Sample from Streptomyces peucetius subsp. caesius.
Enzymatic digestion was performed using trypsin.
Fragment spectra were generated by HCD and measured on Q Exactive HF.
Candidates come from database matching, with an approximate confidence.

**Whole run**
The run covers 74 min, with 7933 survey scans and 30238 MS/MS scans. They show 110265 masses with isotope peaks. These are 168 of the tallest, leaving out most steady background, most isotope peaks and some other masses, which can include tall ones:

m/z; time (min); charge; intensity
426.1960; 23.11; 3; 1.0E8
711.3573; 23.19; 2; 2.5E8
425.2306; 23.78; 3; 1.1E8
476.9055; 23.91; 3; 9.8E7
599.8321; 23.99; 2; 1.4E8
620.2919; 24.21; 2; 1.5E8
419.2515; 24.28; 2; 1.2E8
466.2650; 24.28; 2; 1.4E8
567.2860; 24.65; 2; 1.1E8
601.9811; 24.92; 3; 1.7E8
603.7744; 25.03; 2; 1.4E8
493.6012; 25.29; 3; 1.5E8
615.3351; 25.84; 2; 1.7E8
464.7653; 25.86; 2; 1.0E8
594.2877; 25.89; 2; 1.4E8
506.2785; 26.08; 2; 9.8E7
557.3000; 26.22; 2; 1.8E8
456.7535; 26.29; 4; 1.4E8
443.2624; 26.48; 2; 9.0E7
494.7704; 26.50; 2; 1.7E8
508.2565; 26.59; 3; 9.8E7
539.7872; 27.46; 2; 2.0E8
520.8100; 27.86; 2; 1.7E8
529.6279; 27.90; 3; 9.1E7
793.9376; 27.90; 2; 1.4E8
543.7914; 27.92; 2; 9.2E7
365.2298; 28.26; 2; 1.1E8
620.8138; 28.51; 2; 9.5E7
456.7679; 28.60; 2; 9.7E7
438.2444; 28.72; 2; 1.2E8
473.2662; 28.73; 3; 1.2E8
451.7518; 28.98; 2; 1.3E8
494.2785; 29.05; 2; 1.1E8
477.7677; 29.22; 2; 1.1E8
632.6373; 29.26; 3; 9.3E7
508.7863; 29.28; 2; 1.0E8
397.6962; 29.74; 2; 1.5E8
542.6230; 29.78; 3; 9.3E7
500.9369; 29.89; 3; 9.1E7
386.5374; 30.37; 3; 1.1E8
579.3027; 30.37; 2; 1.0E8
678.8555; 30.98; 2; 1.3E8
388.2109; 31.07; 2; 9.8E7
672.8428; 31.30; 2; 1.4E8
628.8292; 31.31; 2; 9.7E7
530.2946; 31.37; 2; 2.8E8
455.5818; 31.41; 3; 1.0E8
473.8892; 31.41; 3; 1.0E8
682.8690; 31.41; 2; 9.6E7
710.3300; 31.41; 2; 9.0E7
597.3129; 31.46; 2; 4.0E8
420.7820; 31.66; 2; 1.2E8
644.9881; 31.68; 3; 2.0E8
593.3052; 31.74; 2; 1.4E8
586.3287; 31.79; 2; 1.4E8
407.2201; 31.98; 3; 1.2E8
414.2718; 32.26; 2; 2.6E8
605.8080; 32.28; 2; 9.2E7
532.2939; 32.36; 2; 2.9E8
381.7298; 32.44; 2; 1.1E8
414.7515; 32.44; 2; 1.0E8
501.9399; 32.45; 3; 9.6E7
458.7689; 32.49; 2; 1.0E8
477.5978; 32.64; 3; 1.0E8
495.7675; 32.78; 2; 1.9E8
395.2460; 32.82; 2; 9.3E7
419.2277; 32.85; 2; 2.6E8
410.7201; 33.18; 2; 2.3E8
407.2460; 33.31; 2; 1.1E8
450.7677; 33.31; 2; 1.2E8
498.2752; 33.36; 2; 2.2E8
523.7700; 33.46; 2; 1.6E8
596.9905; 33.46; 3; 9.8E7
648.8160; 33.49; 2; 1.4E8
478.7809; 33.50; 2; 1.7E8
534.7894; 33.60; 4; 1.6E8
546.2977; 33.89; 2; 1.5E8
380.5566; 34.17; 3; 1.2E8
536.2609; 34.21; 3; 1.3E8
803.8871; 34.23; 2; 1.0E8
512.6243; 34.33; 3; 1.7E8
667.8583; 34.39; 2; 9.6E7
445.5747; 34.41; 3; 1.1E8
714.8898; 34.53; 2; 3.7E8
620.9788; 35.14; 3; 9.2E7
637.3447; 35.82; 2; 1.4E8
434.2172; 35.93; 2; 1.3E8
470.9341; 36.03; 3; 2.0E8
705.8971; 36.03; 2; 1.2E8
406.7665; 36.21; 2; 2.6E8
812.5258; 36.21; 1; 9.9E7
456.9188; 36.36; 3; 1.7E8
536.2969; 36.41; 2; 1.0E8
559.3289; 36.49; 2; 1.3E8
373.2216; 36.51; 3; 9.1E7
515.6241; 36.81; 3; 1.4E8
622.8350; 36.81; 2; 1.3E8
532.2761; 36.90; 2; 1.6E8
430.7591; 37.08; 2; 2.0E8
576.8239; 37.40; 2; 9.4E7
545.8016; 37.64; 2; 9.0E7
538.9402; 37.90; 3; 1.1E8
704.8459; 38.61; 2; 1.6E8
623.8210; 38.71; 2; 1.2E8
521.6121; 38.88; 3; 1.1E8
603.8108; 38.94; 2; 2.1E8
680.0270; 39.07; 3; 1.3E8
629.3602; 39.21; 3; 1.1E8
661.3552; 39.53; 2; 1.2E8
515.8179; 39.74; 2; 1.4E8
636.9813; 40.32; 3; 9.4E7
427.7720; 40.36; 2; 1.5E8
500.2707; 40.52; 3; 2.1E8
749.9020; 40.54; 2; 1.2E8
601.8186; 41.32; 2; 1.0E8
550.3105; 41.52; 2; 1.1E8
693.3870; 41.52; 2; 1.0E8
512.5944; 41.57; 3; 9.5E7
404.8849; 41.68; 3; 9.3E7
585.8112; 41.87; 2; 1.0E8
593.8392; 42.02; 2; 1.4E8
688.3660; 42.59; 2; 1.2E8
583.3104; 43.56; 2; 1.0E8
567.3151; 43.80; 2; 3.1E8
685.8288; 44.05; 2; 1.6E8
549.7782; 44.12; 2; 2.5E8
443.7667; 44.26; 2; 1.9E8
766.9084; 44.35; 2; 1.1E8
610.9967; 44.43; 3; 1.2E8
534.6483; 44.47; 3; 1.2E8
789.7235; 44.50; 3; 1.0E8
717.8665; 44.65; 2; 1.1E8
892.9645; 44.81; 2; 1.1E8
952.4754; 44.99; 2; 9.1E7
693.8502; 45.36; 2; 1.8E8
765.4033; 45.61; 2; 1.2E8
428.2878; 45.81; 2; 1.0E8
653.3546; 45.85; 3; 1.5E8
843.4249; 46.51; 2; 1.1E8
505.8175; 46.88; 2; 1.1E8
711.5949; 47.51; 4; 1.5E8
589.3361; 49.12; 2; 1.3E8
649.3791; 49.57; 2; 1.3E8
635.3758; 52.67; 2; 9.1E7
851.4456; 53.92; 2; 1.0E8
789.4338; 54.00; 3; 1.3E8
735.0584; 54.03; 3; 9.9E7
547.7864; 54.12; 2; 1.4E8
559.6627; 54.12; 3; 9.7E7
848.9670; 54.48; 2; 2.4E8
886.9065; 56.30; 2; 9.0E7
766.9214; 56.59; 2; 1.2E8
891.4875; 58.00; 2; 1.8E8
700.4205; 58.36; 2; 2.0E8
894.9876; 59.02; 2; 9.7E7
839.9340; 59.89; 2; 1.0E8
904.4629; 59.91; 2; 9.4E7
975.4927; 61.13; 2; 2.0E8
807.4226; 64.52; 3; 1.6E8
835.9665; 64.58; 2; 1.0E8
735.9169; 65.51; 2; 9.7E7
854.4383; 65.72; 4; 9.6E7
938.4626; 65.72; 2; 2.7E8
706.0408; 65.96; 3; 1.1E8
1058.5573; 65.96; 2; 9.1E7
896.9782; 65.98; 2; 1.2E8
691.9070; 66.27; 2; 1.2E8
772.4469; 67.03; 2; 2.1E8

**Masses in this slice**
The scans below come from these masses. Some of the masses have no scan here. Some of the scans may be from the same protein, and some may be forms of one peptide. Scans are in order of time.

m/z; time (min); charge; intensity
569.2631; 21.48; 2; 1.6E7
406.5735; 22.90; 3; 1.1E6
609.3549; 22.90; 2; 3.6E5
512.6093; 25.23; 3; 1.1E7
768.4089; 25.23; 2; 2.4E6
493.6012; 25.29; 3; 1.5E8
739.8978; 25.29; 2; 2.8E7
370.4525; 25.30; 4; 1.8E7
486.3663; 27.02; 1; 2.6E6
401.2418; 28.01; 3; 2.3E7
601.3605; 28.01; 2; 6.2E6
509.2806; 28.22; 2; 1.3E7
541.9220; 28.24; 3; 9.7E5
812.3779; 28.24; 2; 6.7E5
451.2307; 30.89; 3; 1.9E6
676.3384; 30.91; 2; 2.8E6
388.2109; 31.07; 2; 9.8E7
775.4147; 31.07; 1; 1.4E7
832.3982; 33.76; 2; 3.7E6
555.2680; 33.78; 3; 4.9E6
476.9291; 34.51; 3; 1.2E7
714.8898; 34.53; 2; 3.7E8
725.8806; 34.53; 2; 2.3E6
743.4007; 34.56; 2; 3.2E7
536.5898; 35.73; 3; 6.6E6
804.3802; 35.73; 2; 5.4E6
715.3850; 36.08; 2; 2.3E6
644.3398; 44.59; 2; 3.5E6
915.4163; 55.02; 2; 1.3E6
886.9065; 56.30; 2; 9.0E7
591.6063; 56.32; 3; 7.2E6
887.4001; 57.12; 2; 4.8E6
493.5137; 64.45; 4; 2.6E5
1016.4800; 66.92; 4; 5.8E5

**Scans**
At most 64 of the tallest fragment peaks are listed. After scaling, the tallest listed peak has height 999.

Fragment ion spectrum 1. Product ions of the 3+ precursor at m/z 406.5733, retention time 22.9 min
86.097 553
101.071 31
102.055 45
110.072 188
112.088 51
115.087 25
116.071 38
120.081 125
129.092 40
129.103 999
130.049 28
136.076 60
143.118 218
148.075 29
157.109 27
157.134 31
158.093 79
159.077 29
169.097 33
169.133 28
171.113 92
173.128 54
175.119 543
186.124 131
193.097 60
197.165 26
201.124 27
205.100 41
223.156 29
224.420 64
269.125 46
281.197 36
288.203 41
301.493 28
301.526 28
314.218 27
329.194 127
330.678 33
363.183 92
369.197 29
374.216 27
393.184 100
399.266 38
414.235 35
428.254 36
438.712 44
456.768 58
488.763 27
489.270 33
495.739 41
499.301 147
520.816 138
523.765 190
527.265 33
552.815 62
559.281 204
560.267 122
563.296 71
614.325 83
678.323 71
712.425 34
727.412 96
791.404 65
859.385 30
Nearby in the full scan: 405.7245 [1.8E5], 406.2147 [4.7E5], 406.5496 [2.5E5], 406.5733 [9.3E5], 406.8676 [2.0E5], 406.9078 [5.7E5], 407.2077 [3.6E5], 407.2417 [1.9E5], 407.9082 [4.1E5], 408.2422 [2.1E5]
Peaks accounted for: 86.097 is L/I immonium; 112.088 is R-NH3 immonium; 157.109 is y1-H2O; 158.093 is y1-NH3; 175.119 is y1; 281.197 is b3-H2O; 314.218 is internal KGK; 329.194 is y3-CH4SO; 393.184 is y3; 414.235 is internal GKLD; 456.768 is y9-CH4SO++; 488.763 is y9++; 489.270 is y9++ iso1; 499.301 is y5-CH4SO; 520.816 is y10-CH4SO++; 552.815 is y10++; 563.296 is y5; 614.325 is y6-CH4SO; 678.323 is y6; 712.425 is b7; 727.412 is y7-CH4SO; 791.404 is y7
Proposed sequence: LKGKLDGIAM[+15.9949]R
Assignment confidence: 99%
Source protein: Type I glyceraldehyde-3-phosphate dehydrogenase (gap, A0ABY6I3E6)

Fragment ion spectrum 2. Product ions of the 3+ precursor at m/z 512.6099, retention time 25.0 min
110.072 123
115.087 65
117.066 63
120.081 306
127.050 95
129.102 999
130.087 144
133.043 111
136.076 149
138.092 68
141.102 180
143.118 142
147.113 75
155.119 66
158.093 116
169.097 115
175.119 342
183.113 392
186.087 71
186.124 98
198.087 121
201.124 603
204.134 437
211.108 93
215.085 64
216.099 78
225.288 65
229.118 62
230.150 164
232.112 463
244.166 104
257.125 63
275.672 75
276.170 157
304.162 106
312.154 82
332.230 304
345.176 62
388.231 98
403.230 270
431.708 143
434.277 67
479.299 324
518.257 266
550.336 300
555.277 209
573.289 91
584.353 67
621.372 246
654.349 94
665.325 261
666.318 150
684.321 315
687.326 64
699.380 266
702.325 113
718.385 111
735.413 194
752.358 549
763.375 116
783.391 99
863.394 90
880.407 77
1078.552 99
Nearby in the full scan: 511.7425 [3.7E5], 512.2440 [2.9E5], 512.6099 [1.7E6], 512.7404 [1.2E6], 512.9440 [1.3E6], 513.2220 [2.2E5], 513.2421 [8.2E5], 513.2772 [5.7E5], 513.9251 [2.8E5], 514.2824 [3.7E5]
Peaks accounted for: 120.081 is F immonium; 129.102 is y1-H2O; 130.087 is y1-NH3; 147.113 is y1; 201.124 is a2; 211.108 is b2-H2O; 229.118 is b2; 257.125 is internal NAA; 275.672 is y4++; 312.154 is b3-H2O; 332.230 is y2; 345.176 is internal TKD; 479.299 is y3; 550.336 is y4; 555.277 is b5-H2O; 573.289 is b5; 621.372 is y5; 654.349 is y11++; 684.321 is b6-H2O; 702.325 is b6; 718.385 is y6-NH3; 735.413 is y6; 783.391 is b7-H2O; 1078.552 is y9
Proposed sequence: EVTKDEVNAAFK[+57.0215]K
Assignment confidence: 75%
Source protein: Type I glyceraldehyde-3-phosphate dehydrogenase (gap, A0ABY6I3E6), if the peptide is right

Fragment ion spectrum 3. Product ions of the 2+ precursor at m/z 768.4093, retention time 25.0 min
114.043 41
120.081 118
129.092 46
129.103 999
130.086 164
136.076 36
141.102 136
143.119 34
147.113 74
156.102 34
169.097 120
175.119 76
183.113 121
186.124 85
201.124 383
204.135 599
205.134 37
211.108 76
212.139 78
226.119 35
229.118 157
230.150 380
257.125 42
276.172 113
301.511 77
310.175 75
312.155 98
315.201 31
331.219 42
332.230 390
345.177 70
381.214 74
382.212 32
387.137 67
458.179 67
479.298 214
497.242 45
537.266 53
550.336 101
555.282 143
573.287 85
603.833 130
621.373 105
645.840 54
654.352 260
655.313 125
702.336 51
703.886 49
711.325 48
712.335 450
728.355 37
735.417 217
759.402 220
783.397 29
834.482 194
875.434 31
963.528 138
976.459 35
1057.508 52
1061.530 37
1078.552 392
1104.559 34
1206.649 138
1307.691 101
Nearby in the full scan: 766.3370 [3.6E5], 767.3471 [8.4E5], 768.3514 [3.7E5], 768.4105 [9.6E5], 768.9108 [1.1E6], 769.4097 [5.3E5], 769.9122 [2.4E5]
Peaks accounted for: 120.081 is F immonium; 129.103 is y1-H2O; 130.086 is y1-NH3; 147.113 is y1; 201.124 is a2; 211.108 is b2-H2O; 212.139 is internal TK-H2O; 229.118 is b2; 230.150 is internal TK; 257.125 is internal NAA; 312.155 is b3-H2O; 315.201 is y2-NH3; 332.230 is y2; 345.177 is internal TKD; 479.298 is y3; 550.336 is y4; 555.282 is b5-H2O; 573.287 is b5; 603.833 is y10++; 621.373 is y5; 645.840 is y11-NH3++; 654.352 is y11++; 702.336 is b6; 703.886 is y12++; 735.417 is y6; 759.402 is p-H2O++; 783.397 is b7-H2O; 834.482 is y7; 963.528 is y8; 1057.508 is b10; 1061.530 is y9-NH3; 1078.552 is y9; 1206.649 is y10; 1307.691 is y11
Proposed sequence: EVTKDEVNAAFK[+57.0215]K
Assignment confidence: 75%
Source protein: Type I glyceraldehyde-3-phosphate dehydrogenase (gap, A0ABY6I3E6), if the peptide is right

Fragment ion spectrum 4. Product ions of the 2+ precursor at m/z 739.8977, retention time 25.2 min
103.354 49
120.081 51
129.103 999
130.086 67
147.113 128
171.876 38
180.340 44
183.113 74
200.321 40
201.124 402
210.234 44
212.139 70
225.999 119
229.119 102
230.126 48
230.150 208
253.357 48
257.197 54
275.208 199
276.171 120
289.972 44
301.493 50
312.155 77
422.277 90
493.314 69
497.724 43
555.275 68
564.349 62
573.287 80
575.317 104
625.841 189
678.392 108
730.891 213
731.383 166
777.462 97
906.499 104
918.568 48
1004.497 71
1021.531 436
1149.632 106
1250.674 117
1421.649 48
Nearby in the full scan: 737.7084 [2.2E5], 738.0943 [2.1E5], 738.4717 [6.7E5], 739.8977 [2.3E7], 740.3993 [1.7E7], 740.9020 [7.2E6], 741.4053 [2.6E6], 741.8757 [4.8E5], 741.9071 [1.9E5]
Peaks accounted for: 120.081 is F immonium; 129.103 is y1-H2O; 130.086 is y1-NH3; 147.113 is y1; 201.124 is a2; 212.139 is internal TK-H2O; 229.119 is b2; 230.150 is internal TK; 257.197 is y2-H2O; 275.208 is y2; 276.171 is internal FK; 312.155 is b3-H2O; 422.277 is y3; 493.314 is y4; 555.275 is b5-H2O; 564.349 is y5; 573.287 is b5; 575.317 is y10++; 625.841 is y11++; 678.392 is y6; 730.891 is p-H2O++; 731.383 is p-NH3++; 777.462 is y7; 906.499 is y8; 1004.497 is y9-NH3; 1021.531 is y9; 1149.632 is y10; 1250.674 is y11
Proposed sequence: EVTKDEVNAAFKK
Assignment confidence: 99%
Source protein: Type I glyceraldehyde-3-phosphate dehydrogenase (gap, A0ABY6I3E6)

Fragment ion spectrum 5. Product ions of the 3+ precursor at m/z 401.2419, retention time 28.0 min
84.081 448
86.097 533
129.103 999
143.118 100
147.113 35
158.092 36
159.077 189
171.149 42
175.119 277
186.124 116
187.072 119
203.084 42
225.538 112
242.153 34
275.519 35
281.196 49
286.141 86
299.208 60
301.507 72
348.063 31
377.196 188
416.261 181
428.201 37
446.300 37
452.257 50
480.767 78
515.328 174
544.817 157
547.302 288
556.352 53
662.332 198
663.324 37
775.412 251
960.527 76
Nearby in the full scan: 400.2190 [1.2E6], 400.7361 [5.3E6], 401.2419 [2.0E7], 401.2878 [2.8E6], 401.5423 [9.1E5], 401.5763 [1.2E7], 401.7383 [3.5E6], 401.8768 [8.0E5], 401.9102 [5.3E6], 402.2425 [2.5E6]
Against scan 1, the neutral mass is about 15.99 Da lighter. Shared peaks include scan 1's y1. Moved by the same mass, divided by the ion's charge: scan 1's y3 to 377.196, y5 to 547.302, y6 to 662.332, y7 to 775.412, y9++ to 480.767.
Peaks accounted for: 84.081 is K-NH3 immonium; 86.097 is L/I immonium; 158.092 is y1-NH3; 175.119 is y1; 186.124 is internal KG; 203.084 is internal AM; 281.196 is b3-H2O; 286.141 is internal LDG; 299.208 is b3; 377.196 is y3; 452.257 is y8++; 480.767 is y9++; 544.817 is y10++; 547.302 is y5; 662.332 is y6; 775.412 is y7; 960.527 is y9
Proposed sequence: LKGKLDGIAMR
Assignment confidence: 99%
Source protein: Type I glyceraldehyde-3-phosphate dehydrogenase (gap, A0ABY6I3E6)

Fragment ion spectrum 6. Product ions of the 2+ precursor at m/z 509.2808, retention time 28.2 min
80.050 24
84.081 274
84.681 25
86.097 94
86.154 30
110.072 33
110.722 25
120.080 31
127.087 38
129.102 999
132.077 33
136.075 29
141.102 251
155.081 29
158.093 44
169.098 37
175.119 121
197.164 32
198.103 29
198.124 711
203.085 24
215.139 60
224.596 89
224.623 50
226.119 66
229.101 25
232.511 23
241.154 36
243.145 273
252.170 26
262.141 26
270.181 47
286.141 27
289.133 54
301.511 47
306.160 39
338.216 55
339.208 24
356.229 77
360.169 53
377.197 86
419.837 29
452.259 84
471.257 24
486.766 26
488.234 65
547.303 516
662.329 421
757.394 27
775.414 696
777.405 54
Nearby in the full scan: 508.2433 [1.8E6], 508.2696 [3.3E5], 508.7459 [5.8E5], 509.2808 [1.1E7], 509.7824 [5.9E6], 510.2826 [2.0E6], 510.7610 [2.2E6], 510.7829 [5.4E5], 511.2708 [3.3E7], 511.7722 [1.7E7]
Relative to scan 5, this peptide measures about 184.16 Da lighter. The peaks in common include that scan's y1, y3, y5, y6, y7 and y8++.
Peaks accounted for: 84.081 is K-NH3 immonium; 86.097 is L/I immonium; 158.093 is y1-NH3; 175.119 is y1; 203.085 is internal AM; 226.119 is b2-NH3; 243.145 is b2; 286.141 is internal LDG; 289.133 is y2-NH3; 306.160 is y2; 338.216 is b3-H2O; 356.229 is b3; 360.169 is y3-NH3; 377.197 is y3; 452.259 is y8++; 471.257 is b4; 547.303 is y5; 662.329 is y6; 775.414 is y7
Proposed sequence: [+57.0215]-GKLDGIAMR
Assignment confidence: 80%
Runners-up: GK[+57.0215]LDGIAMR (prob. 5%)
Source protein: Type I glyceraldehyde-3-phosphate dehydrogenase (gap, A0ABY6I3E6)

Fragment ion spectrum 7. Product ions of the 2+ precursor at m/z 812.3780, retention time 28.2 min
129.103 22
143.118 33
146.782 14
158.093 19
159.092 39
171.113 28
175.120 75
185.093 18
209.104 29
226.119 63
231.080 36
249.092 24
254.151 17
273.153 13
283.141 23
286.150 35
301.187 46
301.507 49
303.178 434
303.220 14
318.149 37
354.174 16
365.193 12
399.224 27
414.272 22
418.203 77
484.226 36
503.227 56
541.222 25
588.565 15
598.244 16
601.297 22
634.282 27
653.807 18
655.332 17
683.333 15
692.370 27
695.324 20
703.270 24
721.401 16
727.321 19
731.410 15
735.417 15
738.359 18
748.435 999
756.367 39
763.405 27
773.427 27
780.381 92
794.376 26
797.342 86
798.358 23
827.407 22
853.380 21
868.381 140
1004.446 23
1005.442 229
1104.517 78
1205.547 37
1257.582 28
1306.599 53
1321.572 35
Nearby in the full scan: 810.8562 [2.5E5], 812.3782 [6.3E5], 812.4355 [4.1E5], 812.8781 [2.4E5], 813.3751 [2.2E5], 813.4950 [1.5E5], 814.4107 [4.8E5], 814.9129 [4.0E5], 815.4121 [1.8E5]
Peaks accounted for: 143.118 is a2; 158.093 is y1-NH3; 171.113 is b2; 175.120 is y1; 209.104 is internal HA; 231.080 is internal M[+15.9949]T-H2O; 249.092 is internal M[+15.9949]T; 254.151 is b3-CH4SO; 286.150 is y2-NH3; 303.178 is y2; 318.149 is b3; 418.203 is y3; 503.227 is y8++; 601.297 is b6-H2O; 634.282 is y5; 653.807 is y11++; 692.370 is b7-CH4SO; 695.324 is y12-CH4SO++; 727.321 is y12++; 738.359 is b7-H2O; 756.367 is b7; 763.405 is b8-CH4SO; 780.381 is p-CH4SO++; 797.342 is y6; 827.407 is b8; 868.381 is y7; 1005.442 is y8; 1104.517 is y9; 1205.547 is y10; 1257.582 is b12-CH4SO; 1306.599 is y11; 1321.572 is b12
Proposed sequence: GLM[+15.9949]TTVHAYTN[+0.9840]DQR
Assignment confidence: 98%
Source protein: Type I glyceraldehyde-3-phosphate dehydrogenase (gap, A0ABY6I3E6)

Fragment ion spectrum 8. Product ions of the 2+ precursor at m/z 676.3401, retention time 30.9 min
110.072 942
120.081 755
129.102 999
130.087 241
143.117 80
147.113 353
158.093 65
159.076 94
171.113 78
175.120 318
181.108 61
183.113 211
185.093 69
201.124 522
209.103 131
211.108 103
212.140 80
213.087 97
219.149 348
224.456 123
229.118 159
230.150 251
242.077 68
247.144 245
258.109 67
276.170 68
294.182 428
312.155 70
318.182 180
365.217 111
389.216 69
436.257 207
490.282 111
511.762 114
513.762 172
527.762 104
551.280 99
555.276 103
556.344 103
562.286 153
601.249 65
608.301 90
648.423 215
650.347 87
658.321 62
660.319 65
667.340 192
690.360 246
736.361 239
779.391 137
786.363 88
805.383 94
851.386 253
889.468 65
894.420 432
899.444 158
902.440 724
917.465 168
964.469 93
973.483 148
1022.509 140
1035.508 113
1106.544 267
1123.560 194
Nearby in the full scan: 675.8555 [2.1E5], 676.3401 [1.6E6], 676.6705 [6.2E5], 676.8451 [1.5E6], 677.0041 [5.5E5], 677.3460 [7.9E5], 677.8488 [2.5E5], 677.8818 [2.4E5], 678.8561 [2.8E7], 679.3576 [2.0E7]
Against scan 4, this peptide measures about 127.12 Da lighter. The peaks in common include that scan's b2 and y1. Moved by the same mass: that scan's y6 to 551.280 (y5 here), y7 to 650.347 (y6 here), y8 to 779.391 (y7 here), y9 to 894.420 (y8 here), y10 to 1022.509 (y9 here).
Peaks accounted for: 120.081 is F immonium; 129.102 is y1-H2O; 130.087 is y1-NH3; 147.113 is y1; 201.124 is a2; 211.108 is b2-H2O; 229.118 is b2; 258.109 is internal N[+0.9840]AA; 276.170 is y2-H2O; 294.182 is y2; 312.155 is b3-H2O; 365.217 is y3; 436.257 is y4; 511.762 is y9++; 551.280 is y5; 555.276 is b5-H2O; 562.286 is y10++; 650.347 is y6; 667.340 is p-H2O++; 779.391 is y7; 894.420 is y8; 1022.509 is y9; 1106.544 is y10-NH3; 1123.560 is y10
Proposed sequence: EVTKDEVN[+0.9840]AAFK
Assignment confidence: 99%
Source protein: Type I glyceraldehyde-3-phosphate dehydrogenase (gap, A0ABY6I3E6)

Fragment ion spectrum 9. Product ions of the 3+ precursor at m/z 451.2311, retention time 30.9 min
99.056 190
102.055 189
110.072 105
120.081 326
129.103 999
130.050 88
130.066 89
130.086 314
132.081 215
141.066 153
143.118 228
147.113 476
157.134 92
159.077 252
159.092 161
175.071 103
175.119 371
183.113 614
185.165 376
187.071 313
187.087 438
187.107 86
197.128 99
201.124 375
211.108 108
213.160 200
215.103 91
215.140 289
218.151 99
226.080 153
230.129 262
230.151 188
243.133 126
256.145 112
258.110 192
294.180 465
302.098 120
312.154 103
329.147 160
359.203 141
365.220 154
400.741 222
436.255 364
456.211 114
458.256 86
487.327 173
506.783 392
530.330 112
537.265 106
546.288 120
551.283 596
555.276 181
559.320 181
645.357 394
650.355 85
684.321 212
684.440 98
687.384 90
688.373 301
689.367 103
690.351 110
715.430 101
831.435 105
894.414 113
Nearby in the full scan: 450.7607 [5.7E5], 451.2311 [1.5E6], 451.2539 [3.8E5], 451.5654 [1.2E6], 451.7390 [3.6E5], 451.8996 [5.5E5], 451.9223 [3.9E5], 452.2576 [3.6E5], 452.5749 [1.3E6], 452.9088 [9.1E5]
Same neutral mass as scan 8, in a different charge state and at about the same time. Recurring here: scan 8's y1, y2, y3, y4, y5, y6 and y8.
Peaks accounted for: 102.055 is a1; 120.081 is F immonium; 129.103 is y1-H2O; 130.086 is y1-NH3; 147.113 is y1; 183.113 is y3++; 201.124 is a2; 211.108 is b2-H2O; 258.110 is internal N[+0.9840]AA; 294.180 is y2; 312.154 is b3-H2O; 365.220 is y3; 436.255 is y4; 458.256 is b4; 551.283 is y5; 555.276 is b5-H2O; 650.355 is y6; 684.321 is b6-H2O; 894.414 is y8
Proposed sequence: EVTKDEVN[+0.9840]AAFK
Assignment confidence: 99%
Source protein: Type I glyceraldehyde-3-phosphate dehydrogenase (gap, A0ABY6I3E6)

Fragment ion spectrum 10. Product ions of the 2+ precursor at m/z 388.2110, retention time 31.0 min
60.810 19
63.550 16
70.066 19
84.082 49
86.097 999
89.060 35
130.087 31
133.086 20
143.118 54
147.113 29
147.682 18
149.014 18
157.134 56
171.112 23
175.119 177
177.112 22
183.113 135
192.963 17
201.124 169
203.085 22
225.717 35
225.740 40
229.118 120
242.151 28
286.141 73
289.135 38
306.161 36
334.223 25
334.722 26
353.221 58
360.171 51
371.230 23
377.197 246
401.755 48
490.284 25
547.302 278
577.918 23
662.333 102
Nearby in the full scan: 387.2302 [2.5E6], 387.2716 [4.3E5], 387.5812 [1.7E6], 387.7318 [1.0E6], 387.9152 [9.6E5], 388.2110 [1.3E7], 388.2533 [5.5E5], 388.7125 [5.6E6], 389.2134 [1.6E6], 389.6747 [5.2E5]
Relative to scan 5, the neutral mass is about 426.30 Da lighter. Recurring here: that scan's y1, y3, y5 and y6.
Peaks accounted for: 86.097 is L/I immonium; 143.118 is internal GI-CO; 171.112 is internal GI; 175.119 is y1; 201.124 is a2; 203.085 is internal AM; 229.118 is b2; 242.151 is internal GIA; 286.141 is b3; 289.135 is y2-NH3; 306.161 is y2; 360.171 is y3-NH3; 377.197 is y3; 490.284 is y4; 547.302 is y5; 662.333 is y6
Proposed sequence: LDGIAMR
Assignment confidence: 99%
Source protein: Type I glyceraldehyde-3-phosphate dehydrogenase (gap, A0ABY6I3E6)

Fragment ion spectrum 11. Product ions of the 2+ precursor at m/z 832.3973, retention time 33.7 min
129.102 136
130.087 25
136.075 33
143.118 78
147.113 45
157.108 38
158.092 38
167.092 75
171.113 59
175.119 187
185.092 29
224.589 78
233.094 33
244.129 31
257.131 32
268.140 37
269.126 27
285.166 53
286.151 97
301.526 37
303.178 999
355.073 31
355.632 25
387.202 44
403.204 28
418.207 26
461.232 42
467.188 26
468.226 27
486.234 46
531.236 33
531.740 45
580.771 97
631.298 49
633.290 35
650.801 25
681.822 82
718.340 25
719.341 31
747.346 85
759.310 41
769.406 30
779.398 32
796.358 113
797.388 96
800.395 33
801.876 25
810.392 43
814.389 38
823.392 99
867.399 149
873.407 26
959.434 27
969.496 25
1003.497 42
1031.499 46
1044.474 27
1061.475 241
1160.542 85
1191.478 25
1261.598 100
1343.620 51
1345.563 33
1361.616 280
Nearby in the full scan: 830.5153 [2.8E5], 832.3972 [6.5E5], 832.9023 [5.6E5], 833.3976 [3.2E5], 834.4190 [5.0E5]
Relative to scan 7, the neutral mass is about 40.04 Da heavier. Shared peaks include scan 7's b2, y1, y2 and y3. Shifted by that mass, divided by the ion's charge: that scan's b12 to 1361.616, y12++ to 747.346.
Peaks accounted for: 136.075 is Y immonium; 143.118 is a2; 157.108 is y1-H2O; 158.092 is y1-NH3; 171.113 is b2; 175.119 is y1; 233.094 is internal MT; 285.166 is y2-H2O; 286.151 is y2-NH3; 303.178 is y2; 403.204 is b4; 418.207 is y3; 486.234 is b5-H2O; 531.236 is y8++; 580.771 is y9++; 631.298 is y10++; 633.290 is y5; 681.822 is y11++; 747.346 is y12++; 769.406 is a7; 779.398 is b7-H2O; 796.358 is y6; 797.388 is b7; 823.392 is p-H2O++; 867.399 is y7; 1003.497 is a9; 1031.499 is b9; 1061.475 is y8; 1160.542 is y9; 1261.598 is y10; 1343.620 is b12-H2O; 1361.616 is b12
Proposed sequence: GLMTTVH[+57.0215]AYTNDQR
Assignment confidence: 90%
Source protein: Type I glyceraldehyde-3-phosphate dehydrogenase (gap, A0ABY6I3E6)

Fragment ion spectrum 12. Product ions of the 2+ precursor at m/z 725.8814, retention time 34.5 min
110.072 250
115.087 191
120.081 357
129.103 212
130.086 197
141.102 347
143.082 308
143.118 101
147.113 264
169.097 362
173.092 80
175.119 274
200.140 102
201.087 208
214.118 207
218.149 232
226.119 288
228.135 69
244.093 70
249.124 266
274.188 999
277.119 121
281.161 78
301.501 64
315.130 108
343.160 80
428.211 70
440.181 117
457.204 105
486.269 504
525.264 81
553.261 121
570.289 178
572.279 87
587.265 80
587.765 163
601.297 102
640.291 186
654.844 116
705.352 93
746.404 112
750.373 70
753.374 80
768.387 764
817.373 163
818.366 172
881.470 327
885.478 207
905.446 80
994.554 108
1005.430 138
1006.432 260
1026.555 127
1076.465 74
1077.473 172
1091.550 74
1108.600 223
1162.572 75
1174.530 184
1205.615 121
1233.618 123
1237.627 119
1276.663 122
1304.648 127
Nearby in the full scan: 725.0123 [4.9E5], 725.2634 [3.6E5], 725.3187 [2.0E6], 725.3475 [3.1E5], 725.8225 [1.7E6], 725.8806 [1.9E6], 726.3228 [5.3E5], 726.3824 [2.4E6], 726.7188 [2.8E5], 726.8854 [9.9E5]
Peaks accounted for: none
Proposed sequence: unassigned

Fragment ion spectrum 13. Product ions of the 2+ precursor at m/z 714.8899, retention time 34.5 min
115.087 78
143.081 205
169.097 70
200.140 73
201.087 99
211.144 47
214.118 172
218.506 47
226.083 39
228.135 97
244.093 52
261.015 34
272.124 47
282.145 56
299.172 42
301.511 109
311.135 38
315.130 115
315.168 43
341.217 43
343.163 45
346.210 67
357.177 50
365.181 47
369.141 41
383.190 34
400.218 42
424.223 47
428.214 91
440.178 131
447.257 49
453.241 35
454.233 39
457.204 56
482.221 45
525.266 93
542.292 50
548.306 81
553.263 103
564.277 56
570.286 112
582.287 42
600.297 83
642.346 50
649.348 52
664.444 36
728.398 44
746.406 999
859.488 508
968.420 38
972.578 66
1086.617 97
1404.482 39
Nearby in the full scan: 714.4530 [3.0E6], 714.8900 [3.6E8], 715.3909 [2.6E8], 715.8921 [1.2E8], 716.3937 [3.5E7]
Peaks accounted for: 115.087 is a2; 143.081 is b2; 200.140 is y2-H2O; 201.087 is internal AE; 211.144 is internal IP; 214.118 is b3; 226.083 is internal EN-H2O; 228.135 is internal NI; 244.093 is internal EN; 272.124 is internal AAE; 315.130 is internal AEN; 315.168 is a4; 341.217 is internal NII; 343.163 is b4; 346.210 is y4; 357.177 is internal ENI; 428.214 is internal AENI; 440.178 is b5-NH3; 447.257 is y5; 457.204 is b5; 542.292 is a6; 548.306 is y6; 553.263 is b6-NH3; 570.286 is b6; 649.348 is y7; 728.398 is y8-H2O; 746.406 is y8; 859.488 is y9; 972.578 is y10; 1086.617 is y11
Proposed sequence: AAAENIIPTTTGAAK
Assignment confidence: 99%
Source protein: Type I glyceraldehyde-3-phosphate dehydrogenase (gap, A0ABY6I3E6)

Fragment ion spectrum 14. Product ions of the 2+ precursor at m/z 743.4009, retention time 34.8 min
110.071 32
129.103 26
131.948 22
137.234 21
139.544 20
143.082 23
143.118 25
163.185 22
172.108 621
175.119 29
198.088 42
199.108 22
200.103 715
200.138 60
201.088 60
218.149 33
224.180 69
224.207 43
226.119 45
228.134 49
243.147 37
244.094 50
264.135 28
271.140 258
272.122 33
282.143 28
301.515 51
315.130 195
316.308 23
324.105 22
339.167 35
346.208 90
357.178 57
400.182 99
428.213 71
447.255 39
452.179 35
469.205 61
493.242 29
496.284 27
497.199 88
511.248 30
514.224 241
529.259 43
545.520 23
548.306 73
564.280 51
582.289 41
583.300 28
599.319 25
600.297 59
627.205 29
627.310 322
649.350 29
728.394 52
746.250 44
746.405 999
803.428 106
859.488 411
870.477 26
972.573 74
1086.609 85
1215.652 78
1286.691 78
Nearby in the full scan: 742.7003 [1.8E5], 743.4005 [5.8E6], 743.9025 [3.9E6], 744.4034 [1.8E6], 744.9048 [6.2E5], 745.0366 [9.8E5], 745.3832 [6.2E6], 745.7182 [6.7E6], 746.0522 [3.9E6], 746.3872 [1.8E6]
Against scan 13, the neutral mass is about 57.02 Da heavier. Recurring here: scan 13's y4, y5, y6, y7, y8, y9, y10 and y11. Shifted by that mass: scan 13's b2 to 200.103, b3 to 271.140, b4 to 400.182, b5 to 514.224, b6 to 627.310.
Peaks accounted for: 129.103 is y1-H2O; 143.082 is internal AA; 172.108 is a2; 199.108 is internal PT; 200.103 is b2; 200.138 is y2-H2O; 201.088 is internal AE; 218.149 is y2; 228.134 is internal NI; 243.147 is a3; 244.094 is internal EN; 271.140 is b3; 272.122 is internal AAE; 315.130 is internal AEN; 339.167 is internal ENI-H2O; 346.208 is y4; 357.178 is internal ENI; 400.182 is b4; 428.213 is internal AENI; 447.255 is y5; 497.199 is b5-NH3; 514.224 is b5; 529.259 is internal PTTTGA; 548.306 is y6; 599.319 is y12-H2O++; 627.310 is b6; 649.350 is y7; 728.394 is y8-H2O; 746.405 is y8; 859.488 is y9; 972.573 is y10; 1086.609 is y11; 1215.652 is y12; 1286.691 is y13
Proposed sequence: [+57.0215]-AAAENIIPTTTGAAK
Assignment confidence: 75%
Source protein: Type I glyceraldehyde-3-phosphate dehydrogenase (gap, A0ABY6I3E6), if the peptide is right

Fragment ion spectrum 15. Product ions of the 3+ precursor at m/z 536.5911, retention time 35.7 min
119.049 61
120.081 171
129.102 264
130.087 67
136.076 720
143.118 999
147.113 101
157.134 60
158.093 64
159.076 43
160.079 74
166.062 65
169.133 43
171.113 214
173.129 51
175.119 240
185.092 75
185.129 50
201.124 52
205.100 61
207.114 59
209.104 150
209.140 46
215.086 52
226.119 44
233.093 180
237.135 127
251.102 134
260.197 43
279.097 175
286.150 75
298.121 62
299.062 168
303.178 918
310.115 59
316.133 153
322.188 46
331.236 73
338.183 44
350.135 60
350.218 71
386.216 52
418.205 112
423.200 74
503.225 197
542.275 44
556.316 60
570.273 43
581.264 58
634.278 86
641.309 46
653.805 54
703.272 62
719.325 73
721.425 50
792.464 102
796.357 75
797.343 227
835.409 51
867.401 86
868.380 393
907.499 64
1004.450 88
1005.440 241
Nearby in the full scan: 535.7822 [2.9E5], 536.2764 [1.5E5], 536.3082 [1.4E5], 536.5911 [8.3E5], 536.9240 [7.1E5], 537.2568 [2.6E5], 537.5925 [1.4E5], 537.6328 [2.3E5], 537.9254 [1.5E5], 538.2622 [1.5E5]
Against scan 7, the neutral mass is about 15.99 Da lighter. Shared peaks include that scan's y2, y3, y5, y6, y7, y8, y8++ and y11++. Moved by the same mass, divided by the ion's charge: that scan's y12++ to 719.325.
Peaks accounted for: 136.076 is Y immonium; 143.118 is a2; 158.093 is y1-NH3; 171.113 is b2; 173.129 is internal TV-CO; 175.119 is y1; 201.124 is internal TV; 209.104 is internal HA; 209.140 is internal VH-CO; 237.135 is internal VH; 286.150 is y2-NH3; 303.178 is y2; 338.183 is internal TVH; 418.205 is y3; 503.225 is y8++; 634.278 is y5; 653.805 is y11++; 719.325 is y12++; 797.343 is y6; 868.380 is y7; 1005.440 is y8
Proposed sequence: GLMTTVHAYTN[+0.9840]DQR
Assignment confidence: 98%
Source protein: Type I glyceraldehyde-3-phosphate dehydrogenase (gap, A0ABY6I3E6)

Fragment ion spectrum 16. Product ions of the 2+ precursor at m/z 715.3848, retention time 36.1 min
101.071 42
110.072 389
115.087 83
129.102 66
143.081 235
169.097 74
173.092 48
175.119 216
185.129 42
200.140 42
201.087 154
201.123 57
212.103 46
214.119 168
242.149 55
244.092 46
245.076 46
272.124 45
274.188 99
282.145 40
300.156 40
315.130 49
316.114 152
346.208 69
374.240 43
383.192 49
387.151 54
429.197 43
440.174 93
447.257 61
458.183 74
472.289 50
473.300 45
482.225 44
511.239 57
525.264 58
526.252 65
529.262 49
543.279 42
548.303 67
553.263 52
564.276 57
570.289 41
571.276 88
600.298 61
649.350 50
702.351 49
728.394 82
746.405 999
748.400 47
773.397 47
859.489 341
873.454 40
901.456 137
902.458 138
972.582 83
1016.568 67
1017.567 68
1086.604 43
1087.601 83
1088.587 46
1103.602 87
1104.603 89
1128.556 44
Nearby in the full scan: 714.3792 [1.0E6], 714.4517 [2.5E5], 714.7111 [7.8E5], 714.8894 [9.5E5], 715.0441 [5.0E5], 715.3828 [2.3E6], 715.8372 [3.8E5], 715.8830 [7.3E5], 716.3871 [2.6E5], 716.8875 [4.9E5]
Against scan 13, the neutral mass is about 0.99 Da heavier. Shared peaks include scan 13's b3, y4, y5, y6, y7, y8, y9 and y10. Moved by the same mass: scan 13's b5 to 458.183, b6 to 571.276, y11 to 1087.601.
Peaks accounted for: 115.087 is a2; 129.102 is y1-H2O; 143.081 is b2; 173.092 is internal AE-CO; 200.140 is y2-H2O; 201.087 is internal AE; 201.123 is y2-NH3; 214.119 is b3; 245.076 is internal EN[+0.9840]; 272.124 is internal AAE; 282.145 is internal PTT-H2O; 300.156 is internal PTT; 316.114 is internal AEN[+0.9840]; 346.208 is y4; 387.151 is internal AAEN[+0.9840]; 429.197 is internal AEN[+0.9840]I; 440.174 is b5-H2O; 447.257 is y5; 458.183 is b5; 529.262 is internal PTTTGA; 543.279 is a6; 548.303 is y6; 553.263 is b6-H2O; 571.276 is b6; 649.350 is y7; 728.394 is y8-H2O; 746.405 is y8; 859.489 is y9; 972.582 is y10; 1087.601 is y11
Proposed sequence: AAAEN[+0.9840]IIPTTTGAAK
Assignment confidence: 95%
Source protein: Type I glyceraldehyde-3-phosphate dehydrogenase (gap, A0ABY6I3E6)

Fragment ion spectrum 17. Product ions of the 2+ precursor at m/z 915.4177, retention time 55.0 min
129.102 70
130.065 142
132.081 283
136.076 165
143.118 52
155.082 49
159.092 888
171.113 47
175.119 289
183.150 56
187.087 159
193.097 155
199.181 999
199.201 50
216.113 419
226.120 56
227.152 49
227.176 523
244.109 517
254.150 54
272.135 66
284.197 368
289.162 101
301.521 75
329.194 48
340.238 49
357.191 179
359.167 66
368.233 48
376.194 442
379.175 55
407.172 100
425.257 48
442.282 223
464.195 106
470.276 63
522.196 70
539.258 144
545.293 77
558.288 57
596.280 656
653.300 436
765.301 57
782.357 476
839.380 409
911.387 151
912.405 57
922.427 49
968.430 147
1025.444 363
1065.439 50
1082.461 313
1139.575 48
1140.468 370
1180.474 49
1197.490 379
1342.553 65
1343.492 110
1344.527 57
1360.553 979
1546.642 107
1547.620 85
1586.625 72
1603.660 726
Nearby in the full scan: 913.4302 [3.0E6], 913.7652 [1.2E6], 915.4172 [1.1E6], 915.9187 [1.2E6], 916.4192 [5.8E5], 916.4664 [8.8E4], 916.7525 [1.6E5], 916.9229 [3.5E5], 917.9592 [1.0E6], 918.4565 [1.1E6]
Peaks accounted for: 136.076 is Y immonium; 143.118 is internal LG-CO; 159.092 is W immonium; 171.113 is internal LG; 175.119 is y1; 199.181 is a2; 216.113 is internal GW-CO; 227.176 is b2; 244.109 is internal GW; 272.135 is y2-NH3; 284.197 is b3; 289.162 is y2; 357.191 is internal LGW; 359.167 is y3-NH3; 376.194 is y3; 407.172 is internal GWY; 442.282 is a4; 470.276 is b4; 522.196 is internal GWYD; 539.258 is y4; 596.280 is y5; 765.301 is y11-NH3++; 782.357 is y6; 968.430 is y7; 1065.439 is y8-NH3; 1082.461 is y8; 1180.474 is y9-NH3; 1197.490 is y9; 1342.553 is y10-H2O; 1360.553 is y10; 1546.642 is y11; 1586.625 is y12-NH3; 1603.660 is y12
Proposed sequence: ILGWYDNE[+57.0215]WGYSNR
Assignment confidence: 55%
Runners-up: ILGWYD[+57.0215]NEWGYSNR (prob. 15%)
Source protein: Type I glyceraldehyde-3-phosphate dehydrogenase (gap, A0ABY6I3E6), if the peptide is right

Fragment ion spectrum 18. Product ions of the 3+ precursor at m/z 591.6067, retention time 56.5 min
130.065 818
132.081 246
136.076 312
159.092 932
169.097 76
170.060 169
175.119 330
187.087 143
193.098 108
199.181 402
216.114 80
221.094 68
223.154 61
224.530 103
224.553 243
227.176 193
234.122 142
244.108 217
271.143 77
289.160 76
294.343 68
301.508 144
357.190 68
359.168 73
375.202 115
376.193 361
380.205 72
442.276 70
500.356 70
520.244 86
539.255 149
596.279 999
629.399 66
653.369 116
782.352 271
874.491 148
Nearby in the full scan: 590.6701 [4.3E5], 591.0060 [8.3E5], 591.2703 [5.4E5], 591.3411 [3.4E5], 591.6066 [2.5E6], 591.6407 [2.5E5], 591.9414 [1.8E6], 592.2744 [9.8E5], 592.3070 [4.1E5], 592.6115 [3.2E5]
Peaks accounted for: 136.076 is Y immonium; 159.092 is W immonium; 175.119 is y1; 193.098 is internal GY-CO; 199.181 is a2; 216.114 is internal GW-CO; 221.094 is internal GY; 227.176 is b2; 244.108 is internal GW; 289.160 is y2; 357.190 is internal LGW; 359.168 is y3-NH3; 376.193 is y3; 539.255 is y4; 596.279 is y5; 782.352 is y6
Proposed sequence: ILGWYDNEWGYSNR
Assignment confidence: 99%
Source protein: Type I glyceraldehyde-3-phosphate dehydrogenase (gap, A0ABY6I3E6)

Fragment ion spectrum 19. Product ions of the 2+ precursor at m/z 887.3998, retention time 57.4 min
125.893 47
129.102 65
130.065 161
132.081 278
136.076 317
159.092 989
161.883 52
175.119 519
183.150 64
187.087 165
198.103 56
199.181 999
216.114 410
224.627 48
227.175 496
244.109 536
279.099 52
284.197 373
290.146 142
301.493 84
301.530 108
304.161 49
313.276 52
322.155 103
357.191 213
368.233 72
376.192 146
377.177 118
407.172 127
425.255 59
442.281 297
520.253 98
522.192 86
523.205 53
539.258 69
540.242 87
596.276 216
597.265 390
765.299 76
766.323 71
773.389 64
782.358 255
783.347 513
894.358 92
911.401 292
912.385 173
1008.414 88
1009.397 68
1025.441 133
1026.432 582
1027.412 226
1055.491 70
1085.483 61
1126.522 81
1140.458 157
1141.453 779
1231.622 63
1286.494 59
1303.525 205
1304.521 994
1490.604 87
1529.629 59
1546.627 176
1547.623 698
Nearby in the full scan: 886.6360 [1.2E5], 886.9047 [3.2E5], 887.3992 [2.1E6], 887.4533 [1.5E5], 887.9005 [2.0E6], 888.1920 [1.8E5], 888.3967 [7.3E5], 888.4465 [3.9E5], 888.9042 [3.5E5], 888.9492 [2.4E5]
Relative to scan 18, this peptide measures about 0.99 Da heavier. Recurring here: scan 18's b2 and y1. Shifted by that mass: scan 18's y2 to 290.146, y3 to 377.177, y4 to 540.242, y5 to 597.265, y6 to 783.347.
Peaks accounted for: 136.076 is Y immonium; 159.092 is W immonium; 175.119 is y1; 199.181 is a2; 216.114 is internal GW-CO; 227.175 is b2; 244.109 is internal GW; 279.099 is internal YD; 284.197 is b3; 290.146 is y2; 357.191 is internal LGW; 377.177 is y3; 407.172 is internal GWY; 520.253 is internal LGWY; 540.242 is y4; 597.265 is y5; 765.299 is y12-H2O++; 766.323 is y6-NH3; 783.347 is y6; 912.385 is y7; 1008.414 is y8-H2O; 1009.397 is y8-NH3; 1026.432 is y8; 1141.453 is y9; 1286.494 is y10-H2O; 1304.521 is y10; 1490.604 is y11; 1529.629 is y12-H2O; 1547.623 is y12
Proposed sequence: ILGWYDNEWGYSN[+0.9840]R
Assignment confidence: 98%
Source protein: Type I glyceraldehyde-3-phosphate dehydrogenase (gap, A0ABY6I3E6)

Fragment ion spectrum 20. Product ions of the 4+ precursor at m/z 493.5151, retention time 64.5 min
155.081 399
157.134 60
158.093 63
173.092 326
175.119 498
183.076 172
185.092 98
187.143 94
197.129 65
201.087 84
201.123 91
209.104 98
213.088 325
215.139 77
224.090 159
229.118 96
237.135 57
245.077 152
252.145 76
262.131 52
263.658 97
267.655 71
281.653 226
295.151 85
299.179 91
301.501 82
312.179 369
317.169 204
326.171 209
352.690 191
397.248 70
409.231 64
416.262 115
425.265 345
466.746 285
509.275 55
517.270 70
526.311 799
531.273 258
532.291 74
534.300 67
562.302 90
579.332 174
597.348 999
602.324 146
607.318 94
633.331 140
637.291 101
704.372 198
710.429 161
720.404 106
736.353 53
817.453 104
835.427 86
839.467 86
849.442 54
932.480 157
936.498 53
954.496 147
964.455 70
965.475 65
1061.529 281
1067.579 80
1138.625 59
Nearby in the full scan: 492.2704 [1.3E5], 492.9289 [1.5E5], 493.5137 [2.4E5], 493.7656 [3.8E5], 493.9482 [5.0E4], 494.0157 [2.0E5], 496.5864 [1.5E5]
Peaks accounted for: 158.093 is y1-NH3; 173.092 is a2; 175.119 is y1; 183.076 is b2-H2O; 185.092 is internal PD-CO; 187.143 is internal TL-CO; 197.129 is internal TL-H2O; 201.087 is b2; 201.123 is internal DL-CO; 209.104 is internal HA; 213.088 is internal PD; 215.139 is internal TL; 229.118 is internal DL; 237.135 is internal VH; 245.077 is internal DE; 263.658 is y4++; 295.151 is y2-NH3; 299.179 is y5++; 312.179 is y2; 326.171 is internal PDL; 425.265 is y3; 509.275 is b10++; 526.311 is y4; 534.300 is y9++; 562.302 is internal PDLVH; 579.332 is y5-H2O; 597.348 is y5; 607.318 is b6-H2O; 710.429 is y6; 839.467 is y7; 936.498 is y8-H2O; 954.496 is y8; 1067.579 is y9; 1138.625 is y10
Proposed sequence: EAPDLVHAAIDEIATLHR
Assignment confidence: 99%
Source protein: Amidohydrolase (OGH68_22810, A0ABY6II03)

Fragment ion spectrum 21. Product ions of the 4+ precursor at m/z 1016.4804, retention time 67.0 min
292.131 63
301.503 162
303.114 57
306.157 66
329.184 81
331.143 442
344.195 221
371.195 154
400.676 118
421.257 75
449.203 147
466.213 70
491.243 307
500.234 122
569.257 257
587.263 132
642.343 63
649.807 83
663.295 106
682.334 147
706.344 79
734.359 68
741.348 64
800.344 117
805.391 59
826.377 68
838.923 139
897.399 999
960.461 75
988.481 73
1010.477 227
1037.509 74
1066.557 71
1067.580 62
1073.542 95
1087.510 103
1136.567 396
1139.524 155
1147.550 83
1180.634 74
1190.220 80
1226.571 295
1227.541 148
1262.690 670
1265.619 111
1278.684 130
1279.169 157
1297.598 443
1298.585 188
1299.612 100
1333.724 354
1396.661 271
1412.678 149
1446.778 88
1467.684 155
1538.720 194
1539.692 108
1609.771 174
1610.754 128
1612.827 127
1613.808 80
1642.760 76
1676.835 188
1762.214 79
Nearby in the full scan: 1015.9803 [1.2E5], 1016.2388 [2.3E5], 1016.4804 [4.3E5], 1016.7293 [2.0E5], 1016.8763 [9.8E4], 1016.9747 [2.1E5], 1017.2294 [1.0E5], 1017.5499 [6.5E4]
Peaks accounted for: 292.131 is internal QY; 303.114 is internal AAC[+57.0215]; 306.157 is y2; 331.143 is b3; 400.676 is y7++; 449.203 is y8++; 491.243 is y4; 663.295 is y6; 734.359 is y14++; 800.344 is y7; 805.391 is y16++; 826.377 is b16++; 897.399 is y8; 960.461 is y19-H2O++; 1010.477 is y9; 1139.524 is y10; 1226.571 is y11; 1297.598 is y12; 1396.661 is y13; 1467.684 is y14; 1538.720 is y15; 1609.771 is y16
Proposed sequence: MAQYGADTDTADRLAAAC[+57.0215]AGLQSLAAAVASELPHGDGQMR with an M+2 precursor
Assignment confidence: 85%
Runners-up: MAQYGADTDTADRLAAAC[+57.0215]AGLQ[+0.9840]SLAAAVASELPHGDGQMR with an M+1 precursor (prob. 5%)

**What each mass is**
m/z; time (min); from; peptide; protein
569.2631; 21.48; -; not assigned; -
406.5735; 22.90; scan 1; LKGKLDGIAM[+15.9949]R; gap
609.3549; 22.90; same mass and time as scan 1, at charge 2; LKGKLDGIAM[+15.9949]R; gap
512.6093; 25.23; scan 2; EVTKDEVNAAFK[+57.0215]K (uncertain); gap, if the peptide is right
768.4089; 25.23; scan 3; EVTKDEVNAAFK[+57.0215]K (uncertain); gap, if the peptide is right
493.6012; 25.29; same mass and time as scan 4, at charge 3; EVTKDEVNAAFKK; gap
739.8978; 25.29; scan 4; EVTKDEVNAAFKK; gap
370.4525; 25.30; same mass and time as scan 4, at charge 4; EVTKDEVNAAFKK; gap
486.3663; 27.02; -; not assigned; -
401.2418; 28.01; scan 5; LKGKLDGIAMR; gap
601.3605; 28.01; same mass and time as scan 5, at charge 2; LKGKLDGIAMR; gap
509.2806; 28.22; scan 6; [+57.0215]-GKLDGIAMR (site uncertain); gap
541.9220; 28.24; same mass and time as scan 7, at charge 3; GLM[+15.9949]TTVHAYTN[+0.9840]DQR; gap
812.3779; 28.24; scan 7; GLM[+15.9949]TTVHAYTN[+0.9840]DQR; gap
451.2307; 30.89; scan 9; EVTKDEVN[+0.9840]AAFK; gap
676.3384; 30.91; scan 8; EVTKDEVN[+0.9840]AAFK; gap
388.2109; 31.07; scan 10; LDGIAMR; gap
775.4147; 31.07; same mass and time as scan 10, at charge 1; LDGIAMR; gap
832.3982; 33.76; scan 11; GLMTTVH[+57.0215]AYTNDQR; gap
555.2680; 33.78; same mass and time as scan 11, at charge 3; GLMTTVH[+57.0215]AYTNDQR; gap
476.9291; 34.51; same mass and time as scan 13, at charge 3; AAAENIIPTTTGAAK; gap
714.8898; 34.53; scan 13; AAAENIIPTTTGAAK; gap
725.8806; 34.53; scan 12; not assigned; -
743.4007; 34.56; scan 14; [+57.0215]-AAAENIIPTTTGAAK (uncertain); gap, if the peptide is right
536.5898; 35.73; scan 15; GLMTTVHAYTN[+0.9840]DQR; gap
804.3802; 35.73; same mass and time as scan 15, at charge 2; GLMTTVHAYTN[+0.9840]DQR; gap
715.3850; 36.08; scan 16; AAAEN[+0.9840]IIPTTTGAAK; gap
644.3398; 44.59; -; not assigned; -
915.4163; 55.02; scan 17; ILGWYDNE[+57.0215]WGYSNR (uncertain); gap, if the peptide is right
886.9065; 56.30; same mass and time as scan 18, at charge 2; ILGWYDNEWGYSNR; gap
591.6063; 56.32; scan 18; ILGWYDNEWGYSNR; gap
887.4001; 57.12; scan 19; ILGWYDNEWGYSN[+0.9840]R; gap
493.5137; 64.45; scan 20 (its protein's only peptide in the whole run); EAPDLVHAAIDEIATLHR; Amidohydrolase (A0ABY6II03) (rests on one peptide)
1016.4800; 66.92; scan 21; MAQYGADTDTADRLAAAC[+57.0215]AGLQSLAAAVASELPHGDGQMR with an M+2 precursor; -

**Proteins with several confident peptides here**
- Scans 1, 4, 5, 6, 7, 8, 9, 10, 11, 13, 15, 16, 18 and 19: 8 peptides of Type I glyceraldehyde-3-phosphate dehydrogenase (gap, A0ABY6I3E6). These scans cover residues 174-187, 201-215, 224-234, 252-264 and 311-324 of its 336 residues. Scans 2, 3, 14 and 17 may belong here too.